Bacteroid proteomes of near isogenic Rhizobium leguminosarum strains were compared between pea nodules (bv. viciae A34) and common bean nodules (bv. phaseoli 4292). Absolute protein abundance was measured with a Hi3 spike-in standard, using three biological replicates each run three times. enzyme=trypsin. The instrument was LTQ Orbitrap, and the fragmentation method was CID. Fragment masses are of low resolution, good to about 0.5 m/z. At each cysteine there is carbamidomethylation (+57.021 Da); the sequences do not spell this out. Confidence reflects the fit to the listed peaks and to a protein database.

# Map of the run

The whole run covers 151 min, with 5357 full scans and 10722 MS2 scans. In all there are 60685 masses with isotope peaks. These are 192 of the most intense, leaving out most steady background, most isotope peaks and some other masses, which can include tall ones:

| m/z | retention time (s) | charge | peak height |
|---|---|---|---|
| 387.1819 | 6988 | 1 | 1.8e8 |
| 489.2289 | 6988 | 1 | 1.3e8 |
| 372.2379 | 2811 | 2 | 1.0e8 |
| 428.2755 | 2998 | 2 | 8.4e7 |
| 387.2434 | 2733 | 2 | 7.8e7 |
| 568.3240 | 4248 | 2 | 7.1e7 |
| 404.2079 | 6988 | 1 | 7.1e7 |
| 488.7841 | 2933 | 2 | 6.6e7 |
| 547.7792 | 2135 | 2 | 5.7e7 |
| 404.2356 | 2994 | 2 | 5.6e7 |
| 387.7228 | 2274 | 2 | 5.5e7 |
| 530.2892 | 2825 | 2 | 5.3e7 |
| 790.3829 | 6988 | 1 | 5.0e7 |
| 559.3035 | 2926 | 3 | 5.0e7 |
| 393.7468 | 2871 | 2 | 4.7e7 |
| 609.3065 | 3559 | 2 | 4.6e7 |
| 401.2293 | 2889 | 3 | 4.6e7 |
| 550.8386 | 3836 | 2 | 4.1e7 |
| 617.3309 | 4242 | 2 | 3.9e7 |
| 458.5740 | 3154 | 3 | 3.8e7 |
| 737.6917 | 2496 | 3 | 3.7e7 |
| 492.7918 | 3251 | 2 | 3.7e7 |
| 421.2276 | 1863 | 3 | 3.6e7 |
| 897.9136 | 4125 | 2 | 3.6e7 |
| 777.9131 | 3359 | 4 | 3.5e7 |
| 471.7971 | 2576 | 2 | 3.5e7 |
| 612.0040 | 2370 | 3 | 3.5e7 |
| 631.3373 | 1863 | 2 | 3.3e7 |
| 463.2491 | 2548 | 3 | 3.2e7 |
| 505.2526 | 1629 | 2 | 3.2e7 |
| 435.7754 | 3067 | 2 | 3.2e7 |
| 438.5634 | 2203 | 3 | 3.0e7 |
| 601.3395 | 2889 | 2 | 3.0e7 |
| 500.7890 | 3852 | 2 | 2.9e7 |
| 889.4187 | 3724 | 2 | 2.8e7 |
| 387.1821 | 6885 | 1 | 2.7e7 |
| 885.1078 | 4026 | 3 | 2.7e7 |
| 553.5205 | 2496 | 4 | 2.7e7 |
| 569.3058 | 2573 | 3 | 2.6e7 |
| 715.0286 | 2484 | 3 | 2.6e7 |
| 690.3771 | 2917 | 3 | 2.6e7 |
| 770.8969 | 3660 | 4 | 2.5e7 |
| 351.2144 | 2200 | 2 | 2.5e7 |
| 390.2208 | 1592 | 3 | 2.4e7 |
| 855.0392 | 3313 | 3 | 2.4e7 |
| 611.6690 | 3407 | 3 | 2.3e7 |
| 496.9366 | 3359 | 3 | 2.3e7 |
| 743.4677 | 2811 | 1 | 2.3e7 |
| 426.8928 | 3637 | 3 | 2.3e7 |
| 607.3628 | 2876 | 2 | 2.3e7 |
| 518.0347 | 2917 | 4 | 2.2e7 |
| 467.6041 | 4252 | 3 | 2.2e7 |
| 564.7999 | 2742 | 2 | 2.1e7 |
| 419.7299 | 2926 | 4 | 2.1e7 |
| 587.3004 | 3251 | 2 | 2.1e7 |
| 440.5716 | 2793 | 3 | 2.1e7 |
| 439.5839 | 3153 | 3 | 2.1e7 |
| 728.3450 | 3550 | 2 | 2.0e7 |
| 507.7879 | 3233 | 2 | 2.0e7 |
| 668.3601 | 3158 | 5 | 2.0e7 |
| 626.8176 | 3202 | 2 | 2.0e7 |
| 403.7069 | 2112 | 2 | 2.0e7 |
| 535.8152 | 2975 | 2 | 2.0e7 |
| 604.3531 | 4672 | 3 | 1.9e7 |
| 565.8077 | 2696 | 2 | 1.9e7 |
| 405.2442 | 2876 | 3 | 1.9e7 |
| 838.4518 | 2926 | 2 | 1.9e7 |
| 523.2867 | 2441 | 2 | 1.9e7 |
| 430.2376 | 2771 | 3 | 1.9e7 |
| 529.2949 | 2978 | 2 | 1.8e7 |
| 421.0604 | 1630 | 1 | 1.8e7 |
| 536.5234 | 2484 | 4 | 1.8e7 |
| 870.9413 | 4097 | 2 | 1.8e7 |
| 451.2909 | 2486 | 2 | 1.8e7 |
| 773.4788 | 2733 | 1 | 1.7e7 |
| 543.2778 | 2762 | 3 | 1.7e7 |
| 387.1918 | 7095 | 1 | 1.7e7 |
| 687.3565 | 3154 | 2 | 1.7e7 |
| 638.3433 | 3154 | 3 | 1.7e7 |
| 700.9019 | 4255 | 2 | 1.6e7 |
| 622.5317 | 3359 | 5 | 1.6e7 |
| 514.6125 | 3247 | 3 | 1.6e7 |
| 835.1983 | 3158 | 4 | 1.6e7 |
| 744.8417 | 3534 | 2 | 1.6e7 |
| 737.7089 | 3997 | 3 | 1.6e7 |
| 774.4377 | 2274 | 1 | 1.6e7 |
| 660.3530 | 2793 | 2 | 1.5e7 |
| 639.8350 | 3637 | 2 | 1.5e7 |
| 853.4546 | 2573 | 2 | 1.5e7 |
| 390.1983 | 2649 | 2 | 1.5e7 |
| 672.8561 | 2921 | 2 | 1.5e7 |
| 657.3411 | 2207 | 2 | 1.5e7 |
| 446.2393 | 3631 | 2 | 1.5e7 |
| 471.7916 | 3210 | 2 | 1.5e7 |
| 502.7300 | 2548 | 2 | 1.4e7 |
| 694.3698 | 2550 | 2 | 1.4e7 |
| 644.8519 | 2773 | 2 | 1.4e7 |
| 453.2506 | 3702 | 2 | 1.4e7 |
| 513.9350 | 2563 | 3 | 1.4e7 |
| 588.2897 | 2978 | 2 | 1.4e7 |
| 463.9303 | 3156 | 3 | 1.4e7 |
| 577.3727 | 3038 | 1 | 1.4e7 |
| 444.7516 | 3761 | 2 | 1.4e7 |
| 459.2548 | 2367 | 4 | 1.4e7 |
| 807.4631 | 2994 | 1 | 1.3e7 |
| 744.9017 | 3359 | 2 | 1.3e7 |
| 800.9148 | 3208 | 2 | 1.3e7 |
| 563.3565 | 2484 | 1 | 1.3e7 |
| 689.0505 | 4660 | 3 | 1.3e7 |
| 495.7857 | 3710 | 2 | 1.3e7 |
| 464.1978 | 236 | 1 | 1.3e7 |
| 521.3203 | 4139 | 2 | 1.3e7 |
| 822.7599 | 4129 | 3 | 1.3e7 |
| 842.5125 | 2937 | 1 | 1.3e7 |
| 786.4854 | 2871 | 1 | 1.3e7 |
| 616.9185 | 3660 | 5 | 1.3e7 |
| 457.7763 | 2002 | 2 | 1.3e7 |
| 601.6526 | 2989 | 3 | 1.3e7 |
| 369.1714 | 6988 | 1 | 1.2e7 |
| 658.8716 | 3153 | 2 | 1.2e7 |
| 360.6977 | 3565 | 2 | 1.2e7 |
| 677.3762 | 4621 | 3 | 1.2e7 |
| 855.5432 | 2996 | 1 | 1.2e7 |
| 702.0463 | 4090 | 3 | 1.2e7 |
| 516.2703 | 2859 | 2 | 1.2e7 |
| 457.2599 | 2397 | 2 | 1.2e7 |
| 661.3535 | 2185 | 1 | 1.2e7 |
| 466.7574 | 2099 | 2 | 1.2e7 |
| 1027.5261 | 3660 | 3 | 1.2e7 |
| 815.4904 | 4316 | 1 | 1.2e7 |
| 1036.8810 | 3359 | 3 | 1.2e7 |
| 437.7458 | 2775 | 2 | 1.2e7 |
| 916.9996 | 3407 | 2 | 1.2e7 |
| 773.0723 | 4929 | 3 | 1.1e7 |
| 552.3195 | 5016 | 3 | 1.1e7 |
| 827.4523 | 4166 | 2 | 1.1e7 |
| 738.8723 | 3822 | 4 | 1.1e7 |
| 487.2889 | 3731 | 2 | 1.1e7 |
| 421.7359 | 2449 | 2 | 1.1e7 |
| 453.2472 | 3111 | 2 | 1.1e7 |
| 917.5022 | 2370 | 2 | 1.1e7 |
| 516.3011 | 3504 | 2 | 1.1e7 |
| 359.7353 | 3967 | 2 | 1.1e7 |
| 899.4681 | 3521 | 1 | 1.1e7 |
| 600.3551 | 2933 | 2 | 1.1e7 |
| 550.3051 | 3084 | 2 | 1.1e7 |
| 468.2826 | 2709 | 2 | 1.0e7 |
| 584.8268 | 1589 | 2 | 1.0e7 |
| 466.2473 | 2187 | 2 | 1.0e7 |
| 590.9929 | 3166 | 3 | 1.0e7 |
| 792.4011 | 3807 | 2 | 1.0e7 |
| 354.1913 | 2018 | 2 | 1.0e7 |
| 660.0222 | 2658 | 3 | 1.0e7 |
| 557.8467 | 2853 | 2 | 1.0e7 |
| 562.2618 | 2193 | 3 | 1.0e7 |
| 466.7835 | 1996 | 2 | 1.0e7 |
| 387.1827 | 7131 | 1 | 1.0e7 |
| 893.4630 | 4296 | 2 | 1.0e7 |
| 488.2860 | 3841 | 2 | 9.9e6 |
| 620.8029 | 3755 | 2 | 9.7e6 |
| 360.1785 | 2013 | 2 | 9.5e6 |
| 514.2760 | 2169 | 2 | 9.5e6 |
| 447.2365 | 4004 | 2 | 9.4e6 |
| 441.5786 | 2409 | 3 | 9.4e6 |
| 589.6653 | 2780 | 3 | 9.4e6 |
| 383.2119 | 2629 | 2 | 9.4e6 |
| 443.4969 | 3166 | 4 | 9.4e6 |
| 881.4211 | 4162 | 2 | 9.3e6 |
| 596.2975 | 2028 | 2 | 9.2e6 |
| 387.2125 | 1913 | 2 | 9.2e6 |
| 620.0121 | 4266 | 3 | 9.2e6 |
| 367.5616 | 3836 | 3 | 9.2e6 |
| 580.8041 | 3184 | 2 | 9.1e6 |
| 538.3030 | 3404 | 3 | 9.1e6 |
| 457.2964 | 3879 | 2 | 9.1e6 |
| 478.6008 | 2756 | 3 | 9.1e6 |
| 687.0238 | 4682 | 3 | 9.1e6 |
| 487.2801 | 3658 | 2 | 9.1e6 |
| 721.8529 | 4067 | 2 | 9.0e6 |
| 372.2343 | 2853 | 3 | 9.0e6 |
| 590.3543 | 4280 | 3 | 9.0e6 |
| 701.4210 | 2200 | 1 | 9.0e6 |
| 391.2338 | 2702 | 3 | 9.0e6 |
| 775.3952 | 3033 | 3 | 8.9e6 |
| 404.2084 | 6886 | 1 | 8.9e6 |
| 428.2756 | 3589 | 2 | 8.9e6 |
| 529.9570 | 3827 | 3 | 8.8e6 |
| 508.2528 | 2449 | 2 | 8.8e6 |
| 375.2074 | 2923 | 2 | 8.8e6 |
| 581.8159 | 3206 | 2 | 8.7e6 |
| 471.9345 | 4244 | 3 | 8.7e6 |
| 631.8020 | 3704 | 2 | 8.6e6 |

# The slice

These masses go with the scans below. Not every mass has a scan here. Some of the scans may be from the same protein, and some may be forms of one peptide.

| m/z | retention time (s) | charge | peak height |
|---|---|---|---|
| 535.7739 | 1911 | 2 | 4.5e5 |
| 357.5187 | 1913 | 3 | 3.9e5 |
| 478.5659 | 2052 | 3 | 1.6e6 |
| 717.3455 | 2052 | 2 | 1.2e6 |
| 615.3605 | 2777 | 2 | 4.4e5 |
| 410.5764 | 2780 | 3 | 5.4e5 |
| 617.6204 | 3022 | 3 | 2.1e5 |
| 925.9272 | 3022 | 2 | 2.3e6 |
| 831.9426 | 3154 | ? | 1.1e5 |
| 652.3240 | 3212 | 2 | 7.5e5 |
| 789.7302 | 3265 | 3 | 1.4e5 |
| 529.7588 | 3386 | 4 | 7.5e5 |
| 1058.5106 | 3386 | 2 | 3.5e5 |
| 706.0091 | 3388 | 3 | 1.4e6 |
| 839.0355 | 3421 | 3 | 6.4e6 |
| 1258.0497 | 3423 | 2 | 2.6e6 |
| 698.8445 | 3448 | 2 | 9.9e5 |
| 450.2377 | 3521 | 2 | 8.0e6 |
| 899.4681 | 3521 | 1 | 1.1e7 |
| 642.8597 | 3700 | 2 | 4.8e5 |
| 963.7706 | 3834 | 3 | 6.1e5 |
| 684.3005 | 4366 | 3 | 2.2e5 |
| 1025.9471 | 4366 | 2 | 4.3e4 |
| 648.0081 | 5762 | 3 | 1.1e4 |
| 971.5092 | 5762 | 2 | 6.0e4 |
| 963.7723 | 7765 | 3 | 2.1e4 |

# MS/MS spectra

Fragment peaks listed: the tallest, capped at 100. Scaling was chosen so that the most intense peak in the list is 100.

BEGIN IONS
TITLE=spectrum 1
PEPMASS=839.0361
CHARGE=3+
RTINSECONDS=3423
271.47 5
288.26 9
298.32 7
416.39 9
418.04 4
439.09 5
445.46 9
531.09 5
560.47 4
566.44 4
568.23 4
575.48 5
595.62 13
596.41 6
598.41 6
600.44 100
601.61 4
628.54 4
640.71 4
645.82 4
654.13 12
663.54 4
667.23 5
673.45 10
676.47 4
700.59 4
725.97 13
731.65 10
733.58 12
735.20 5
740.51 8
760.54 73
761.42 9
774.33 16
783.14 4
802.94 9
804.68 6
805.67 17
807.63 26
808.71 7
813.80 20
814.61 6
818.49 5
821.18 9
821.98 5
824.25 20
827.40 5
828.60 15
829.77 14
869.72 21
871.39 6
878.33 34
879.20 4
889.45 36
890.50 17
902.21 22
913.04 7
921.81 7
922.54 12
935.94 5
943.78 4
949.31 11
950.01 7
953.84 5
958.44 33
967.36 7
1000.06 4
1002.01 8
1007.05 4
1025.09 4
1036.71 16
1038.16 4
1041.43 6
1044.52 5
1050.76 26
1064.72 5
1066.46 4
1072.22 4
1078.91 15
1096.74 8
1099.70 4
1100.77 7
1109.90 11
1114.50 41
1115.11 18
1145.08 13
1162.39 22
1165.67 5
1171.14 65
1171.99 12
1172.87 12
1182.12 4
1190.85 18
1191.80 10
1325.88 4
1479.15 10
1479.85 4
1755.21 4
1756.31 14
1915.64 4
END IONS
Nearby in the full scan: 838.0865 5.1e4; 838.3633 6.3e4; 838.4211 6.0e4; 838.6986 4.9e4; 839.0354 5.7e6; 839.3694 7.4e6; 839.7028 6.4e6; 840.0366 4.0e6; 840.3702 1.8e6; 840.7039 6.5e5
Leading candidate: IIASQCTQCGACEFECPSGAIR
Estimated probability: 99%
From: Ferredoxin-like protein in nif region (GGE66_006457, A0A7X0A0B9)
Fragment assignments: 288.26 = y2, 416.39 = y4, 600.44 = y6, 760.54 = y7, 889.45 = y8, 445.46 = y8^2, 1036.71 = y9, 1165.67 = y10, 663.54 = y11^2, 807.63 = y14^2, 1002.01 = y17^2, 1109.90 = y19^2, 1145.08 = y20^2, 298.32 = b3, 673.45 = b6, 774.33 = b7, 1190.85 = b11, 1479.85 = b13, 740.51 = b13^2, 813.80 = b14^2, 878.33 = b15^2, 1915.64 = b16, 958.44 = b16^2, 1007.05 = b17^2, 1050.76 = b18^2, 1078.91 = b19^2, 1114.50 = b20^2, 1171.14 = b21^2, 1044.52 = b9-H2O, 731.65 = b13-H2O^2, 869.72 = b15-H2O^2, 601.61 = y6 M+1, 761.42 = y7 M+1, 890.50 = y8 M+1, 1191.80 = b11 M+1

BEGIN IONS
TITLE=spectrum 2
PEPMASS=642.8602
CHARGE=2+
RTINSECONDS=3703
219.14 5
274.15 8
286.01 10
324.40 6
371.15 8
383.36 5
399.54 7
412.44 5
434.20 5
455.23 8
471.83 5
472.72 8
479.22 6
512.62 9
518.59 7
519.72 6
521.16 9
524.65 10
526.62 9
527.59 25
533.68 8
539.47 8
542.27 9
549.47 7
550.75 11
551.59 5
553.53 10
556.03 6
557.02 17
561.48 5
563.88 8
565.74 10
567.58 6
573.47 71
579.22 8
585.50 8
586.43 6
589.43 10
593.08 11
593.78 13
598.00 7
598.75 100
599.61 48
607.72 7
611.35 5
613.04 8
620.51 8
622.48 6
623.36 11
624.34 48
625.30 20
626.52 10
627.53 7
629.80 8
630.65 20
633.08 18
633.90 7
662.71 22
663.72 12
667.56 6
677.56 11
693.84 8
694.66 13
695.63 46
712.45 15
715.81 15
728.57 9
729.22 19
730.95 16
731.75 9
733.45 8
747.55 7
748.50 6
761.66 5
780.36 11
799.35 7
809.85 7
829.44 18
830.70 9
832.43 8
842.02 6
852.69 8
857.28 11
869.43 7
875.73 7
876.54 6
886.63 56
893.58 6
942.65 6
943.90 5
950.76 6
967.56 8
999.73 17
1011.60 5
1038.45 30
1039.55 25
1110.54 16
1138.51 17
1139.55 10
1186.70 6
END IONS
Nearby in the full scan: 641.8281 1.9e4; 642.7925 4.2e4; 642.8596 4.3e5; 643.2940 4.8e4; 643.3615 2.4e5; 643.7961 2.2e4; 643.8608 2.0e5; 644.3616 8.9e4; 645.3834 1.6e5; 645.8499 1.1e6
Leading candidate: TALLGNAAPMAVR
Estimated probability: 99%
From: ABC transporter substrate-binding protein (A4U53_17230, A0A179BWU3)
Fragment assignments: 573.47 = y5, 829.44 = y8, 886.63 = y9, 999.73 = y10, 557.02 = y11^2, 399.54 = b4, 712.45 = b8, 1011.60 = b11, 1110.54 = b12, 553.53 = b6-NH3, 623.36 = b7-H2O, 694.66 = b8-H2O

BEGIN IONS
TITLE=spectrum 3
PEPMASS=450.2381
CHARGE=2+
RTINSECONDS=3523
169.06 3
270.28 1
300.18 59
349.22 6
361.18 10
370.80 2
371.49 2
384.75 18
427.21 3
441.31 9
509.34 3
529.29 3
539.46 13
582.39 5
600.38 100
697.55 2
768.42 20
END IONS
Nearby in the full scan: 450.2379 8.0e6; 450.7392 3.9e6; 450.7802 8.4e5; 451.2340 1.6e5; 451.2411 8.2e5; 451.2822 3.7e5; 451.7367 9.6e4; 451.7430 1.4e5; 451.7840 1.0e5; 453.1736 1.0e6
Leading candidate: TCVPAAPAI
Estimated probability: 99%
From: Ferredoxin-like protein in nif region (GGE66_006457, A0A7X0A0B9)
Fragment assignments: 300.18 = y3, 539.46 = y6, 361.18 = b3, 529.29 = b5, 600.38 = b6, 768.42 = b8, 582.39 = b6-H2O, 441.31 = prec-H2O^2

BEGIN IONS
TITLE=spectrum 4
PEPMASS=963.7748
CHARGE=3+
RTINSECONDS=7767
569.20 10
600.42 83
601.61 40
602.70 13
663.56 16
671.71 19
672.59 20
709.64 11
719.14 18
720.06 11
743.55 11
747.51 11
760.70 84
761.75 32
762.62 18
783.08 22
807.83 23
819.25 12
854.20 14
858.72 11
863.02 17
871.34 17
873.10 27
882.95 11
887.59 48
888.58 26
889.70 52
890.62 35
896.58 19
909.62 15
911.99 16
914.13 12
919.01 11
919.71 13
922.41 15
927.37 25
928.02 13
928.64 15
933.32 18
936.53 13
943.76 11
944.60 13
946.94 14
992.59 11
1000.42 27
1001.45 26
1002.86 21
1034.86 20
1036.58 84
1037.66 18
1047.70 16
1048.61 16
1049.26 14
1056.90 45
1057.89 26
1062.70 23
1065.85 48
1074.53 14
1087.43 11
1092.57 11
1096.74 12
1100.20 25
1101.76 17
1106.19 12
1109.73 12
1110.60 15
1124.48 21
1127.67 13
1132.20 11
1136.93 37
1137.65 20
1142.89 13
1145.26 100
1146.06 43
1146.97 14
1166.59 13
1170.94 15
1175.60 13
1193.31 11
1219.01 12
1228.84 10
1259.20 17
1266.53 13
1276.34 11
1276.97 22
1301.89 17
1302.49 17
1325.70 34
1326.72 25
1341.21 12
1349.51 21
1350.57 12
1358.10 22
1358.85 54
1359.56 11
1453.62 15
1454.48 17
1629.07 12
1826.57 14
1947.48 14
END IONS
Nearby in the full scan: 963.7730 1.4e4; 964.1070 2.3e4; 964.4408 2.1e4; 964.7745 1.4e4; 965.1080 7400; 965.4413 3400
Relative to scan 1, the neutral mass is about 374.22 Da heavier. The peaks in common include that scan's y6, y7, y8, y9, y11^2, y14^2, y19^2 and y20^2. Shifted by that mass, divided by the ion's charge: scan 1's b3 to 672.59 (b6 here), b6 to 1047.70 (b9 here), b15^2 to 1065.85 (b18^2 here), b20^2 to 1301.89 (b23^2 here), b21^2 to 1358.10 (b24^2 here).
Leading candidate: AFRIIASQCTQCGACEFECPSGAIR
Estimated probability: 99%
From: Ferredoxin-like protein in nif region (GGE66_006457, A0A7X0A0B9)
Fragment assignments: 600.42 = y6, 760.70 = y7, 889.70 = y8, 1036.58 = y9, 1325.70 = y11, 663.56 = y11^2, 1453.62 = y13, 807.83 = y14^2, 1109.73 = y19^2, 1145.26 = y20^2, 672.59 = b6, 887.59 = b8, 1047.70 = b9, 1276.97 = b11, 719.14 = b12^2, 747.51 = b13^2, 783.08 = b14^2, 1065.85 = b18^2, 1301.89 = b23^2, 1358.10 = b24^2, 854.20 = b15-H2O^2, 601.61 = y6 M+1, 761.75 = y7 M+1, 888.58 = b8 M+1, 890.62 = y8 M+1, 1037.66 = y9 M+1, 1326.72 = y11 M+1, 1454.48 = y13 M+1

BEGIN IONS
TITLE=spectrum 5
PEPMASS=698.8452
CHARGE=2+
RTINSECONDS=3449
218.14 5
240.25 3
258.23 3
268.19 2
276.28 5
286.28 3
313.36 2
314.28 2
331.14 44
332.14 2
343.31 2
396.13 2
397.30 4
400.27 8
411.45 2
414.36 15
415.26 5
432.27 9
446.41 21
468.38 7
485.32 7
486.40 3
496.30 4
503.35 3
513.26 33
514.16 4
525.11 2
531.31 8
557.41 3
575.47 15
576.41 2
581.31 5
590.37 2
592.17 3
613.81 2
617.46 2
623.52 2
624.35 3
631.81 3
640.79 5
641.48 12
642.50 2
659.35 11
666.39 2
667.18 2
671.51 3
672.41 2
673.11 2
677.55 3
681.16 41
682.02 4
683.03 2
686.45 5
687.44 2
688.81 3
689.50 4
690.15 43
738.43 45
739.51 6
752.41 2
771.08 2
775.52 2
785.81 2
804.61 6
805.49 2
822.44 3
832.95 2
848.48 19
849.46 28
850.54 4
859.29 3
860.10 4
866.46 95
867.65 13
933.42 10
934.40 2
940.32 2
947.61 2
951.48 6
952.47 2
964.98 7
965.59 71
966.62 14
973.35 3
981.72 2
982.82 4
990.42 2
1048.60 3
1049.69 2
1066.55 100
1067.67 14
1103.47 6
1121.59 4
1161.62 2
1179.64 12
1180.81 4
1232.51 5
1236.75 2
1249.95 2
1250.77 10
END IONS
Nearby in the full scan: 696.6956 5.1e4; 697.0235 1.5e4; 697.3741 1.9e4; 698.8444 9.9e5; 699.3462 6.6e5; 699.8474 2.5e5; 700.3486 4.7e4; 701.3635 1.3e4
Leading candidate: CGLTVQYEGLEK
Estimated probability: 99%
From: Glutathione peroxidase (ELI03_06955, A0A4Q8XXP9)
Fragment assignments: 276.28 = y2, 446.41 = y4, 575.47 = y5, 738.43 = y6, 866.46 = y7, 965.59 = y8, 1066.55 = y9, 1179.64 = y10, 590.37 = y10^2, 218.14 = b2, 331.14 = b3, 432.27 = b4, 531.31 = b5, 659.35 = b6, 822.44 = b7, 951.48 = b8, 1121.59 = b10, 1250.77 = b11, 258.23 = y2-H2O, 557.41 = y5-H2O, 848.48 = y7-H2O, 849.46 = y7-NH3, 1048.60 = y9-H2O, 1161.62 = y10-H2O, 414.36 = b4-H2O, 513.26 = b5-H2O, 641.48 = b6-H2O, 933.42 = b8-H2O, 990.42 = b9-H2O, 503.35 = a5, 690.15 = prec-H2O^2, 514.16 = b5-H2O M+1, 576.41 = y5 M+1, 642.50 = b6-H2O M+1, 739.51 = y6 M+1, 850.54 = y7-NH3 M+1, 867.65 = y7 M+1, 952.47 = b8 M+1, 966.62 = y8 M+1, 1067.67 = y9 M+1, 1180.81 = y10 M+1

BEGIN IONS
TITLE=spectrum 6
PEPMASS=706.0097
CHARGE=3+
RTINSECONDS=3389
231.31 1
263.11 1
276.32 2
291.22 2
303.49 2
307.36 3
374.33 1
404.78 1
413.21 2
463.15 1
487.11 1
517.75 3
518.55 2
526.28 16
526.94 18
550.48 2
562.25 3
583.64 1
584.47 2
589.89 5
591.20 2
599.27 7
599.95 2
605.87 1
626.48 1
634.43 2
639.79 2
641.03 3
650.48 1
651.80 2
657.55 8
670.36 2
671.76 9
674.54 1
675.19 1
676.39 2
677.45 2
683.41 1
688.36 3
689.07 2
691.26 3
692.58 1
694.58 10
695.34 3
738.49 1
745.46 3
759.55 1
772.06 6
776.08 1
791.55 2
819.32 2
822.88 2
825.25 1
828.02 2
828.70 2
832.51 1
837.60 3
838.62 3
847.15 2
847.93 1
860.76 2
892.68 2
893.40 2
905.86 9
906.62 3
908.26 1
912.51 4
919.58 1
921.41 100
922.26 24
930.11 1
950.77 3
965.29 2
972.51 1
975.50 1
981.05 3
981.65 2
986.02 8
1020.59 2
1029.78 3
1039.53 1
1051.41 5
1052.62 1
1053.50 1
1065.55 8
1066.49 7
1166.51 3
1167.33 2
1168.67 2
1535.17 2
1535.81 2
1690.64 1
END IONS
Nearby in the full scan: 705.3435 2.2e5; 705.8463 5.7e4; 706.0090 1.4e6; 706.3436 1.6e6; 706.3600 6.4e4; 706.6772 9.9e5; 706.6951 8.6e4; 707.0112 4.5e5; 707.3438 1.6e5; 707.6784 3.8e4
Leading candidate: FKGEIYVIDPEKCTECK
Estimated probability: 99%
From: Ferredoxin-like protein in nif region (GGE66_006457, A0A7X0A0B9)
Fragment assignments: 1051.41 = y8, 526.28 = y8^2, 1166.51 = y9, 828.02 = y13^2, 892.68 = y14^2, 921.41 = y15^2, 837.60 = b7, 950.77 = b8, 1065.55 = b9, 905.86 = b15^2, 1066.49 = b9 M+1, 1167.33 = y9 M+1

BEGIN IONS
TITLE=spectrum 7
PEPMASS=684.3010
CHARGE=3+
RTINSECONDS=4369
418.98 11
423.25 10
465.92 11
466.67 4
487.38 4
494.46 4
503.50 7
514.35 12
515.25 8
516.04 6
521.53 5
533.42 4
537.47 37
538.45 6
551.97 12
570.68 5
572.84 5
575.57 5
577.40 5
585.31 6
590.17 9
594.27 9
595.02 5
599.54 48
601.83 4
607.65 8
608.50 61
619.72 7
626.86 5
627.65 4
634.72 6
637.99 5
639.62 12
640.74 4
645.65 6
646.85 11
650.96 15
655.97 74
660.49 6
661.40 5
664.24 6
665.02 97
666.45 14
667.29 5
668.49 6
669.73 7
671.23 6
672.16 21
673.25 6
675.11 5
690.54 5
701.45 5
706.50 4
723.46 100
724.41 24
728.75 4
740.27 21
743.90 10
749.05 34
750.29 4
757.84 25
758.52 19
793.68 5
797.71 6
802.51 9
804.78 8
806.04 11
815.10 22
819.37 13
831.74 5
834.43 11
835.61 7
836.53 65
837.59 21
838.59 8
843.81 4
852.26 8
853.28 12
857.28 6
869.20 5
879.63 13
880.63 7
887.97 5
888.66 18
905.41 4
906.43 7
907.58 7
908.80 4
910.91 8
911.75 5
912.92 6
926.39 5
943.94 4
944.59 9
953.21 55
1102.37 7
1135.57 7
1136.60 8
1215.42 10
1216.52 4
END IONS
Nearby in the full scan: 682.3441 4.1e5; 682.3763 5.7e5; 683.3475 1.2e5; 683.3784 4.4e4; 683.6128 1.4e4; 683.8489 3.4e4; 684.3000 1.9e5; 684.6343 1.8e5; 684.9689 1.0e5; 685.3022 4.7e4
Leading candidate: SHGMTGGDEDDILWNFEK
Estimated probability: 99%
From: Glutathione peroxidase (ELI03_06955, A0A4Q8XXP9)
Fragment assignments: 423.25 = y3, 537.47 = y4, 723.46 = y5, 836.53 = y6, 418.98 = y6^2, 514.35 = b5, 1102.37 = b11, 551.97 = b11^2, 1215.42 = b12, 608.50 = b12^2, 665.02 = b13^2, 757.84 = b14^2, 815.10 = b15^2, 888.66 = b16^2, 953.21 = b17^2, 599.54 = b12-H2O^2, 749.05 = b14-H2O^2, 806.04 = b15-H2O^2, 879.63 = b16-H2O^2, 538.45 = y4 M+1, 724.41 = y5 M+1, 837.59 = y6 M+1, 1216.52 = b12 M+1

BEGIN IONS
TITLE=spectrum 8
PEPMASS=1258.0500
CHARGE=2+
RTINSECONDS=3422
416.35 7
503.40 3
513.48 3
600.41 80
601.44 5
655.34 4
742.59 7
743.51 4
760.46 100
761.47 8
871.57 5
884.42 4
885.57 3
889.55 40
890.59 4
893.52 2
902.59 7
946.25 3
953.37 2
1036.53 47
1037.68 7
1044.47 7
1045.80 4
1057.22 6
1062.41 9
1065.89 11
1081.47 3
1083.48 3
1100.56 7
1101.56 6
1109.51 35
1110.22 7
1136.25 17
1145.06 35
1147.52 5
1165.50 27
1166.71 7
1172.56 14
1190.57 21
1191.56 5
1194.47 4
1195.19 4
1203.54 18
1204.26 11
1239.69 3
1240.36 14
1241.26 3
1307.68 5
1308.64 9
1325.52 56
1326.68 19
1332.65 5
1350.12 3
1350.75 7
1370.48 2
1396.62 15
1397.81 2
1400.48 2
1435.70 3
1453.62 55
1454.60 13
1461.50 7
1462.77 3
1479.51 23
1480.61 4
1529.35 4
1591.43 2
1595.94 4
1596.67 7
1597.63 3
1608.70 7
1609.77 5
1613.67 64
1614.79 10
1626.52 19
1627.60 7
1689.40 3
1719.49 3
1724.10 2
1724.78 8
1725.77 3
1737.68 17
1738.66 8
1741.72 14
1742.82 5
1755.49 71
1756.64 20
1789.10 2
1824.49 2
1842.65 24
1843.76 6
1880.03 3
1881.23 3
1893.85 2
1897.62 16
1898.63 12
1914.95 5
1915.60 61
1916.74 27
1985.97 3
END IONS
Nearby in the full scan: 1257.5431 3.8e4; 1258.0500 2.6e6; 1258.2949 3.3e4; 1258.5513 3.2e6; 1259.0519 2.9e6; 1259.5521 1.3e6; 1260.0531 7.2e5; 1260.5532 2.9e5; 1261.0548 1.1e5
The same neutral mass as scan 1, at another charge and at about the same time. Shared peaks include scan 1's y4, y6, y7, y8, y9, y10, y19^2 and y20^2.
Leading candidate: IIASQCTQCGACEFECPSGAIR
Estimated probability: 99%
From: Ferredoxin-like protein in nif region (GGE66_006457, A0A7X0A0B9)
Fragment assignments: 416.35 = y4, 503.40 = y5, 600.41 = y6, 760.46 = y7, 889.55 = y8, 1036.53 = y9, 1165.50 = y10, 1325.52 = y11, 1396.62 = y12, 1453.62 = y13, 1613.67 = y14, 1741.72 = y15, 1842.65 = y16, 1065.89 = y18^2, 1109.51 = y19^2, 1145.06 = y20^2, 513.48 = b5, 902.59 = b8, 1062.41 = b9, 1190.57 = b11, 1350.75 = b12, 1479.51 = b13, 1626.52 = b14, 1755.49 = b15, 1915.60 = b16, 1147.52 = y10-H2O, 1307.68 = y11-H2O, 1308.64 = y11-NH3, 1435.70 = y13-H2O, 1596.67 = y14-NH3, 1724.78 = y15-NH3, 1136.25 = y20-H2O^2, 655.34 = b6-H2O, 884.42 = b8-H2O, 1044.47 = b9-H2O, 1172.56 = b11-H2O, 1332.65 = b12-H2O, 1461.50 = b13-H2O, 1608.70 = b14-H2O, 1737.68 = b15-H2O, 1897.62 = b16-H2O, 601.44 = y6 M+1, 761.47 = y7 M+1, 890.59 = y8 M+1, 1037.68 = y9 M+1, 1191.56 = b11 M+1, 1326.68 = y11 M+1, 1397.81 = y12 M+1, 1454.60 = y13 M+1, 1480.61 = b13 M+1, 1597.63 = y14-NH3 M+1, 1614.79 = y14 M+1, 1627.60 = b14 M+1, 1725.77 = y15-NH3 M+1, 1742.82 = y15 M+1, 1756.64 = b15 M+1, 1843.76 = y16 M+1, 1898.63 = b16-H2O M+1, 1916.74 = b16 M+1

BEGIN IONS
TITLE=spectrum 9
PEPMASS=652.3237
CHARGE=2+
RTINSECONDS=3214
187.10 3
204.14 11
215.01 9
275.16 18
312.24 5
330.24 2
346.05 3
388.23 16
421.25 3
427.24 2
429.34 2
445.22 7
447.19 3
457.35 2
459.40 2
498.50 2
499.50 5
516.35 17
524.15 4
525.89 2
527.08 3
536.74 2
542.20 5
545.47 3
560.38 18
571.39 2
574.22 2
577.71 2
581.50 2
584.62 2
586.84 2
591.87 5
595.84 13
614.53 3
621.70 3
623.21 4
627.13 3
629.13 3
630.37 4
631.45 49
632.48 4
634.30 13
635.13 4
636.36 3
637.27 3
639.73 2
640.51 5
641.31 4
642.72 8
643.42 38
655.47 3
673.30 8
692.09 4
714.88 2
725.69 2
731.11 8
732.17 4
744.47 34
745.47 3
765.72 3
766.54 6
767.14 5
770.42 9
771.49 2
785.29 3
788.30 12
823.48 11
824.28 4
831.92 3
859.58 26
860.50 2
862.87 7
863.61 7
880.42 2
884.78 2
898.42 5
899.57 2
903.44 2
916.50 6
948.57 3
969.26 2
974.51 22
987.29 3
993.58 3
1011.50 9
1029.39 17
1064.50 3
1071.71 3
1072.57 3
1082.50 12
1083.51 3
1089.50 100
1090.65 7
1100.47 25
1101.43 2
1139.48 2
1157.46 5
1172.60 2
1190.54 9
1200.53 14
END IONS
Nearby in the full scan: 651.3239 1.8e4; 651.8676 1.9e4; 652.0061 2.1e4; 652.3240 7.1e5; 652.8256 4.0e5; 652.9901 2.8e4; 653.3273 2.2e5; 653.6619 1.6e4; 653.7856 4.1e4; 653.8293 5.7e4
Leading candidate: LTDDDLDQIAGK
Estimated probability: 99%
From: CsbD-like domain-containing protein (BMW22_09635, A0A1L3Z8A2)
Fragment assignments: 204.14 = y2, 275.16 = y3, 388.23 = y4, 516.35 = y5, 631.45 = y6, 744.47 = y7, 859.58 = y8, 974.51 = y9, 1089.50 = y10, 1190.54 = y11, 595.84 = y11^2, 215.01 = b2, 330.24 = b3, 445.22 = b4, 560.38 = b5, 673.30 = b6, 788.30 = b7, 916.50 = b8, 1029.39 = b9, 1100.47 = b10, 1157.46 = b11, 1172.60 = y11-H2O, 312.24 = b3-H2O, 427.24 = b4-H2O, 542.20 = b5-H2O, 770.42 = b7-H2O, 898.42 = b8-H2O, 1011.50 = b9-H2O, 1082.50 = b10-H2O, 1139.48 = b11-H2O, 643.42 = prec-H2O^2, 632.48 = y6 M+1, 745.47 = y7 M+1, 771.49 = b7-H2O M+1, 860.50 = y8 M+1, 899.57 = b8-H2O M+1, 1090.65 = y10 M+1, 1101.43 = b10 M+1

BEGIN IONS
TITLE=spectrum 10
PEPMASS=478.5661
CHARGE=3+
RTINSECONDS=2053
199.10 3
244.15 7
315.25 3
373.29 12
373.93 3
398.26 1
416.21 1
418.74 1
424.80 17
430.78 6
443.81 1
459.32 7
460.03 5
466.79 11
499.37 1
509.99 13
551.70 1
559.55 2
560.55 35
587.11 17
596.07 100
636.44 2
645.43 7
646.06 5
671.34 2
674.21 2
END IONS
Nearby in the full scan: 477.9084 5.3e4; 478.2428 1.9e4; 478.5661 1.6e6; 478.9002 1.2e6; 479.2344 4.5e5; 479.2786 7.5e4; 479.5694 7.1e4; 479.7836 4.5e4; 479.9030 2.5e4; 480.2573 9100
Leading candidate: SGVATTGDGPMRER
Estimated probability: 99%
From: Glutathione peroxidase (ELI03_06955, A0A4Q8XXP9)
Fragment assignments: 373.29 = y6^2, 459.32 = y8^2, 509.99 = y9^2, 560.55 = y10^2, 596.07 = y11^2, 645.43 = y12^2, 674.21 = y13^2, 244.15 = b3, 315.25 = b4, 636.44 = y12-H2O^2, 424.80 = y12-H2O^3, 587.11 = y11-H2O^2 or y11-NH3^2

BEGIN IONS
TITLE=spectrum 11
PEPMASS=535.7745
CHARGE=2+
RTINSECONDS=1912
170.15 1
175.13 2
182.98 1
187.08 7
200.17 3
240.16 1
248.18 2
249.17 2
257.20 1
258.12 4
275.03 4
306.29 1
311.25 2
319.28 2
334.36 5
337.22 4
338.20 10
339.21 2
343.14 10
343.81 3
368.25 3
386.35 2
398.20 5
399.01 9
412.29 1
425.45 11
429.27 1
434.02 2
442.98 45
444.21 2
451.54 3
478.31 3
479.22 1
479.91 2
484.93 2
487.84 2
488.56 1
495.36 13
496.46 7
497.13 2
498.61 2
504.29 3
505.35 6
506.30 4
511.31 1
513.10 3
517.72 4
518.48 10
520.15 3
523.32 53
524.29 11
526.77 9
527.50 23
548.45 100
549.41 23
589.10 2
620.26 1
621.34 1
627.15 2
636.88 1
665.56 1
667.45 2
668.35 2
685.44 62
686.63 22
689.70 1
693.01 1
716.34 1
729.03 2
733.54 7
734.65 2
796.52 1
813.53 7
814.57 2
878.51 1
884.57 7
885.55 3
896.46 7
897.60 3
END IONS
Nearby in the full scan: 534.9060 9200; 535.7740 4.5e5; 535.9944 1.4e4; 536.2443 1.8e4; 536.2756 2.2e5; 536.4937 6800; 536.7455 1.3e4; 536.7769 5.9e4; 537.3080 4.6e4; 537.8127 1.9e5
Leading candidate: GEAQHPLYR
Estimated probability: 99%
From: Glutathione peroxidase (ELI03_06955, A0A4Q8XXP9)
Fragment assignments: 175.13 = y1, 338.20 = y2, 548.45 = y4, 685.44 = y5, 343.14 = y5^2, 813.53 = y6, 884.57 = y7, 442.98 = y7^2, 187.08 = b2, 258.12 = b3, 523.32 = b5, 733.54 = b7, 896.46 = b8, 668.35 = y5-NH3, 368.25 = b4-H2O, 505.35 = b5-H2O, 495.36 = a5, 526.77 = prec-H2O^2, 524.29 = b5 M+1, 549.41 = y4 M+1, 686.63 = y5 M+1, 734.65 = b7 M+1, 814.57 = y6 M+1, 885.55 = y7 M+1, 897.60 = b8 M+1

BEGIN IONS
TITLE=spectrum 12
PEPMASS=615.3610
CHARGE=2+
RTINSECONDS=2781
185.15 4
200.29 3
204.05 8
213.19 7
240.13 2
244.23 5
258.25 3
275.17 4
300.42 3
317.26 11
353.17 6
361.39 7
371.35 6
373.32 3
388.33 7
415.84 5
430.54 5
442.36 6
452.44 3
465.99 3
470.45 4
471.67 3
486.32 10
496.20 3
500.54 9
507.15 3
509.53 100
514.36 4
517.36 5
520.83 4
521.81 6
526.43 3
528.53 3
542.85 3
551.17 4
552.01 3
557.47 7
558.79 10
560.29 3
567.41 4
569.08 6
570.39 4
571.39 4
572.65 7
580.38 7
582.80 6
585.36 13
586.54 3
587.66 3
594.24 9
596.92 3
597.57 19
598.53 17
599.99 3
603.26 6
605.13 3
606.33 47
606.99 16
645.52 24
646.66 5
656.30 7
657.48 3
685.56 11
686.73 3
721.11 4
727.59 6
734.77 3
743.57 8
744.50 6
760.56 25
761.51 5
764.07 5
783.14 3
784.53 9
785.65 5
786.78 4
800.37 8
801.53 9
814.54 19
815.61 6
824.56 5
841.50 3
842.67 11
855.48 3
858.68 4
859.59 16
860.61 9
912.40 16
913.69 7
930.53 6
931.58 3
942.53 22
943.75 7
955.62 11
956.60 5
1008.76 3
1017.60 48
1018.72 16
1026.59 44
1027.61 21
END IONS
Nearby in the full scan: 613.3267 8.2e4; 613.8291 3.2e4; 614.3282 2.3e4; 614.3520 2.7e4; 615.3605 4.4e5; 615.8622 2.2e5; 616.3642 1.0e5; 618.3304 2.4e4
Leading candidate: LVSAVDKELAKG
Estimated probability: 99%
From: Glutathione peroxidase (ELI03_06955, A0A4Q8XXP9)
Fragment assignments: 275.17 = y3, 388.33 = y4, 517.36 = y5, 645.52 = y6, 760.56 = y7, 859.59 = y8, 930.53 = y9, 1017.60 = y10, 509.53 = y10^2, 213.19 = b2, 470.45 = b5, 585.36 = b6, 842.67 = b8, 955.62 = b9, 1026.59 = b10, 258.25 = y3-NH3, 452.44 = b5-H2O, 567.41 = b6-H2O, 824.56 = b8-H2O, 185.15 = a2, 442.36 = a5, 814.54 = a8, 606.33 = prec-H2O^2, 586.54 = b6 M+1, 646.66 = y6 M+1, 761.51 = y7 M+1, 860.61 = y8 M+1, 931.58 = y9 M+1, 956.60 = b9 M+1, 1018.72 = y10 M+1, 1027.61 = b10 M+1

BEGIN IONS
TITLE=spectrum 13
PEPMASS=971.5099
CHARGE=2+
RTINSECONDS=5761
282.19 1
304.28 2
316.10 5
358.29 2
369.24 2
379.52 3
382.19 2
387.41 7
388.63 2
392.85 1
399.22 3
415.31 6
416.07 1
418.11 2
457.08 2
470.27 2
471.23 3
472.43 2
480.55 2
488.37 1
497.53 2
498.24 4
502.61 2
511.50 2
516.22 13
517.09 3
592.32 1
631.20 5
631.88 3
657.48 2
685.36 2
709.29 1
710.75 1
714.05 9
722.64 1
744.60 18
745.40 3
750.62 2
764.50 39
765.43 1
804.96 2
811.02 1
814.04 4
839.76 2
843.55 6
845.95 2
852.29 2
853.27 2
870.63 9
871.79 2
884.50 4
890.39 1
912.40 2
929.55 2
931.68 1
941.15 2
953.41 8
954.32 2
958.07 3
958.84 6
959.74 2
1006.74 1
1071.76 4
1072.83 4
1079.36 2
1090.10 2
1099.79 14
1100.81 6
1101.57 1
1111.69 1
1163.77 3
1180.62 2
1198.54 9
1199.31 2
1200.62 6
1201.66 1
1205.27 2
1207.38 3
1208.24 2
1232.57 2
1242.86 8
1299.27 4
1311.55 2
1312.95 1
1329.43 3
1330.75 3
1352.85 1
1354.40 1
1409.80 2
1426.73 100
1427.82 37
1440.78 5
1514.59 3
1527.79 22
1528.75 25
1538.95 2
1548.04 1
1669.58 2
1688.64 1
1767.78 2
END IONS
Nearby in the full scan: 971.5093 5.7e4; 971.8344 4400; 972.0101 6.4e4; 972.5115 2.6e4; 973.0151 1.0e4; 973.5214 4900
Leading candidate: SDLVTPEELDVIEDIVR
Estimated probability: 99%
From: CobW/HypB/UreG, nucleotide-binding domain family protein (DLJ82_2366, A0A2Z4YH96)
Fragment assignments: 631.20 = y5, 744.60 = y6, 843.55 = y7, 1071.76 = y9, 1200.62 = y10, 1426.73 = y12, 714.05 = y12^2, 1527.79 = y13, 764.50 = y13^2, 814.04 = y14^2, 870.63 = y15^2, 316.10 = b3, 415.31 = b4, 516.22 = b5, 1099.79 = b10, 1198.54 = b11, 1440.78 = b13, 369.24 = y3-H2O, 1409.80 = y12-NH3, 498.24 = b5-H2O, 853.27 = b8-H2O, 517.09 = b5 M+1, 745.40 = y6 M+1, 1100.81 = b10 M+1, 1201.66 = y10 M+1, 1427.82 = y12 M+1, 1528.75 = y13 M+1

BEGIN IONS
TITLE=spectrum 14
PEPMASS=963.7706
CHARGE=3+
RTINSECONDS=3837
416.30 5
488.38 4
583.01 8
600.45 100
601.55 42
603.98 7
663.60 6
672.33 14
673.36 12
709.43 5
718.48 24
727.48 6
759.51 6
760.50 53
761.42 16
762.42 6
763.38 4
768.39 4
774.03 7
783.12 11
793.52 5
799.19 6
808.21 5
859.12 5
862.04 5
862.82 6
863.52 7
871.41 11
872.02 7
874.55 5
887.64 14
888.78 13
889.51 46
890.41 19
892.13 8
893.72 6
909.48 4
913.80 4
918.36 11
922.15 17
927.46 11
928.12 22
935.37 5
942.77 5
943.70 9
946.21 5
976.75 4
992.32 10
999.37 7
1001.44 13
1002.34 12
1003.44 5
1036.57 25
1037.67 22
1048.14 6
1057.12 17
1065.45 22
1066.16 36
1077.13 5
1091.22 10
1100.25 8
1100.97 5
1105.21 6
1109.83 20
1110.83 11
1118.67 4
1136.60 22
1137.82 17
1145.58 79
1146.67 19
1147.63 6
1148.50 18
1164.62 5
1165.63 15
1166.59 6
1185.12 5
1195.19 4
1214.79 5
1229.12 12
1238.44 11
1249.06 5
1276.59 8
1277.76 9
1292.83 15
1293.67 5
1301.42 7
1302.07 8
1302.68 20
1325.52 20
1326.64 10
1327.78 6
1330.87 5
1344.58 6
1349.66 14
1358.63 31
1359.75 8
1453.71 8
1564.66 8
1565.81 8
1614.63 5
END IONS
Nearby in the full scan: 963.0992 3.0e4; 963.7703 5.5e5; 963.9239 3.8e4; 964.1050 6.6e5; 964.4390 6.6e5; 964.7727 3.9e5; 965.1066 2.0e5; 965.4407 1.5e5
The same precursor as scan 4, but 65 min earlier. Shared peaks include scan 4's b14^2, y6, y7, y8, y9, y11, y13 and y19^2.
Leading candidate: AFRIIASQCTQCGACEFECPSGAIR
Estimated probability: 99%
From: Ferredoxin-like protein in nif region (GGE66_006457, A0A7X0A0B9)
Fragment assignments: 416.30 = y4, 600.45 = y6, 760.50 = y7, 889.51 = y8, 1036.57 = y9, 1165.63 = y10, 1325.52 = y11, 1453.71 = y13, 727.48 = y13^2, 922.15 = y16^2, 1066.16 = y18^2, 1109.83 = y19^2, 488.38 = b4, 759.51 = b7, 887.64 = b8, 783.12 = b14^2, 927.46 = b16^2, 1185.12 = b20-H2O^2, 1292.83 = b23-H2O^2, 871.41 = y15^2 or y8-H2O, 761.42 = y7 M+1, 890.41 = y8 M+1, 1166.59 = y10 M+1, 1326.64 = y11 M+1

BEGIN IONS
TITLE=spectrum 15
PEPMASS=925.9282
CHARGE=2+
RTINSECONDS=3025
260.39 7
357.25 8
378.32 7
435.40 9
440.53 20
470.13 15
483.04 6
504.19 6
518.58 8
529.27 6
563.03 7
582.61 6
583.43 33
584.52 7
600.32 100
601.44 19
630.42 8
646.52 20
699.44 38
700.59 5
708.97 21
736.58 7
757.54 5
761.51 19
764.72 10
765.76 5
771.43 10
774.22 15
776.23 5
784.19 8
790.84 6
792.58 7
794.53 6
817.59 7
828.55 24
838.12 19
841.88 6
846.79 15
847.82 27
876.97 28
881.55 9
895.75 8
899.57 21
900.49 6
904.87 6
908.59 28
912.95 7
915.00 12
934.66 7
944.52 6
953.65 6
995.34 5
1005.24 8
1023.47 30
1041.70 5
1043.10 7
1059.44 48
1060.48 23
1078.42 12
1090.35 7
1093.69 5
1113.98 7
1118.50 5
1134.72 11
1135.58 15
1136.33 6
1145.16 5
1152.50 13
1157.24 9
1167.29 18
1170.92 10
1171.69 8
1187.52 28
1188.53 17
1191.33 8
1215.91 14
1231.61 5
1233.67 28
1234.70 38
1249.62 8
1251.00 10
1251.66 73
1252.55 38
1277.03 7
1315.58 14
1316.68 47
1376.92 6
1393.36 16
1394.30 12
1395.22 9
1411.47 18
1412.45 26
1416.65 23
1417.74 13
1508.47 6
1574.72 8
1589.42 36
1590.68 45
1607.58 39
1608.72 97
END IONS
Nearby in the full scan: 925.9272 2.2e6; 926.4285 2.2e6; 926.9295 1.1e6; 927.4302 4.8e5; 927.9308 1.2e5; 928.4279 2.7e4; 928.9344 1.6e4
Leading candidate: GTFETQQCAEVCPVPK
Estimated probability: 99%
From: Ferredoxin-like protein in nif region (GGE66_006457, A0A7X0A0B9)
Fragment assignments: 440.53 = y4, 600.32 = y5, 699.44 = y6, 828.55 = y7, 899.57 = y8, 1059.44 = y9, 1187.52 = y10, 1315.58 = y11, 1416.65 = y12, 708.97 = y12^2, 435.40 = b4, 1023.47 = b9, 1152.50 = b10, 1251.66 = b11, 1411.47 = b12, 1508.47 = b13, 1607.58 = b14, 881.55 = y8-H2O, 774.22 = b7-H2O, 1135.58 = b10-NH3, 1233.67 = b11-H2O, 1590.68 = b14-NH3, 601.44 = y5 M+1, 700.59 = y6 M+1, 900.49 = y8 M+1, 1060.48 = y9 M+1, 1188.53 = y10 M+1, 1252.55 = b11 M+1, 1417.74 = y12 M+1

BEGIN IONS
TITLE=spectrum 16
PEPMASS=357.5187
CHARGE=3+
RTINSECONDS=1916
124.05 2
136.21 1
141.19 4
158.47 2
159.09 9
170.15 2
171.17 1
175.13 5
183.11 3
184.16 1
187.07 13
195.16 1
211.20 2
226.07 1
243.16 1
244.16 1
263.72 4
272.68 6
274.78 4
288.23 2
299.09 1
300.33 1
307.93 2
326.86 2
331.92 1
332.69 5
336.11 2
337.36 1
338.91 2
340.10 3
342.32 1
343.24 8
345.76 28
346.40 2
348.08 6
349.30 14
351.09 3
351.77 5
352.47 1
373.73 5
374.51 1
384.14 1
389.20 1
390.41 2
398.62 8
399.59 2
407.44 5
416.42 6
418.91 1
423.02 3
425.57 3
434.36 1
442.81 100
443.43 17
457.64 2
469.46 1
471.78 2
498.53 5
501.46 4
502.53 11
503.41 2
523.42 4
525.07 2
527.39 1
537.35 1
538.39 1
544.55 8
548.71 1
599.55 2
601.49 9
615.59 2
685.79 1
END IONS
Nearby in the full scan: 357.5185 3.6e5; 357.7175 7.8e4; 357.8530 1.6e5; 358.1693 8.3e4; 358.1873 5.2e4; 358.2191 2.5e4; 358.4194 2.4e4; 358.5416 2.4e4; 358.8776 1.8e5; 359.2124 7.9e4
The same neutral mass as scan 11, in a different charge state and at about the same time. Recurring here: that scan's b2, b5, y1, y5^2 and y7^2.
Leading candidate: GEAQHPLYR
Estimated probability: 95%
From: Glutathione peroxidase (ELI03_06955, A0A4Q8XXP9)
Fragment assignments: 175.13 = y1, 274.78 = y4^2, 343.24 = y5^2, 407.44 = y6^2, 442.81 = y7^2, 187.07 = b2, 523.42 = b5, 159.09 = a2

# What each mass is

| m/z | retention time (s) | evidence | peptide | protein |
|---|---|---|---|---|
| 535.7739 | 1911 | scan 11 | GEAQHPLYR | Glutathione peroxidase (A0A4Q8XXP9) |
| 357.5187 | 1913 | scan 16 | GEAQHPLYR | Glutathione peroxidase (A0A4Q8XXP9) |
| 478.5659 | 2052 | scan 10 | SGVATTGDGPMRER | Glutathione peroxidase (A0A4Q8XXP9) |
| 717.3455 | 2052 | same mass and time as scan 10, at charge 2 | SGVATTGDGPMRER | Glutathione peroxidase (A0A4Q8XXP9) |
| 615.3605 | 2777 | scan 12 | LVSAVDKELAKG | Glutathione peroxidase (A0A4Q8XXP9) |
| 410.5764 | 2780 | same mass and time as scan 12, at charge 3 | LVSAVDKELAKG | Glutathione peroxidase (A0A4Q8XXP9) |
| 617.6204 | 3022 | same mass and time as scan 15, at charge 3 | GTFETQQCAEVCPVPK | Ferredoxin-like protein in nif region (A0A7X0A0B9) |
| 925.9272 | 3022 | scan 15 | GTFETQQCAEVCPVPK | Ferredoxin-like protein in nif region (A0A7X0A0B9) |
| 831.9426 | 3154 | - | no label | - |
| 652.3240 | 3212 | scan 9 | LTDDDLDQIAGK | CsbD-like domain-containing protein (A0A1L3Z8A2) |
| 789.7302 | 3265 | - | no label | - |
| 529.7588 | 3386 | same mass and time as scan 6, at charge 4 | FKGEIYVIDPEKCTECK | Ferredoxin-like protein in nif region (A0A7X0A0B9) |
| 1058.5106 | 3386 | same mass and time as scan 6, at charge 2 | FKGEIYVIDPEKCTECK | Ferredoxin-like protein in nif region (A0A7X0A0B9) |
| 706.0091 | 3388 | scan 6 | FKGEIYVIDPEKCTECK | Ferredoxin-like protein in nif region (A0A7X0A0B9) |
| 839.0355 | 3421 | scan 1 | IIASQCTQCGACEFECPSGAIR | Ferredoxin-like protein in nif region (A0A7X0A0B9) |
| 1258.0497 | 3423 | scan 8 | IIASQCTQCGACEFECPSGAIR | Ferredoxin-like protein in nif region (A0A7X0A0B9) |
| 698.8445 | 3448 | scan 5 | CGLTVQYEGLEK | Glutathione peroxidase (A0A4Q8XXP9) |
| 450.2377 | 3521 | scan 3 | TCVPAAPAI | Ferredoxin-like protein in nif region (A0A7X0A0B9) |
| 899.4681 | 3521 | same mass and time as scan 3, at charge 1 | TCVPAAPAI | Ferredoxin-like protein in nif region (A0A7X0A0B9) |
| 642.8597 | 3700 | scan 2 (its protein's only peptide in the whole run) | TALLGNAAPMAVR | ABC transporter substrate-binding protein (A0A179BWU3) (rests on one peptide) |
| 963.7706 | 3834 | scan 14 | AFRIIASQCTQCGACEFECPSGAIR | Ferredoxin-like protein in nif region (A0A7X0A0B9) |
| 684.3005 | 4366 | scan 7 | SHGMTGGDEDDILWNFEK | Glutathione peroxidase (A0A4Q8XXP9) |
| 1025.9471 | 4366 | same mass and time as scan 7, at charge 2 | SHGMTGGDEDDILWNFEK | Glutathione peroxidase (A0A4Q8XXP9) |
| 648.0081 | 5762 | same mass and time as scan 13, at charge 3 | SDLVTPEELDVIEDIVR | CobW/HypB/UreG, nucleotide-binding domain family protein (A0A2Z4YH96) |
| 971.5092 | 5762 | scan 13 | SDLVTPEELDVIEDIVR | CobW/HypB/UreG, nucleotide-binding domain family protein (A0A2Z4YH96) |
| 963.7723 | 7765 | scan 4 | AFRIIASQCTQCGACEFECPSGAIR | Ferredoxin-like protein in nif region (A0A7X0A0B9) |

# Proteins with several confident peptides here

- Scans 1, 3, 4, 6, 8, 14 and 15: 5 peptides of Ferredoxin-like protein in nif region (GGE66_006457, A0A7X0A0B9). These scans cover residues 2-68 of its 68 residues.
- Scans 5, 7, 10, 11, 12 and 16: 5 peptides of Glutathione peroxidase (ELI03_06955, A0A4Q8XXP9). These scans cover residues 37-48, 101-109, 114-127, 130-147 and 171-182 of its 182 residues.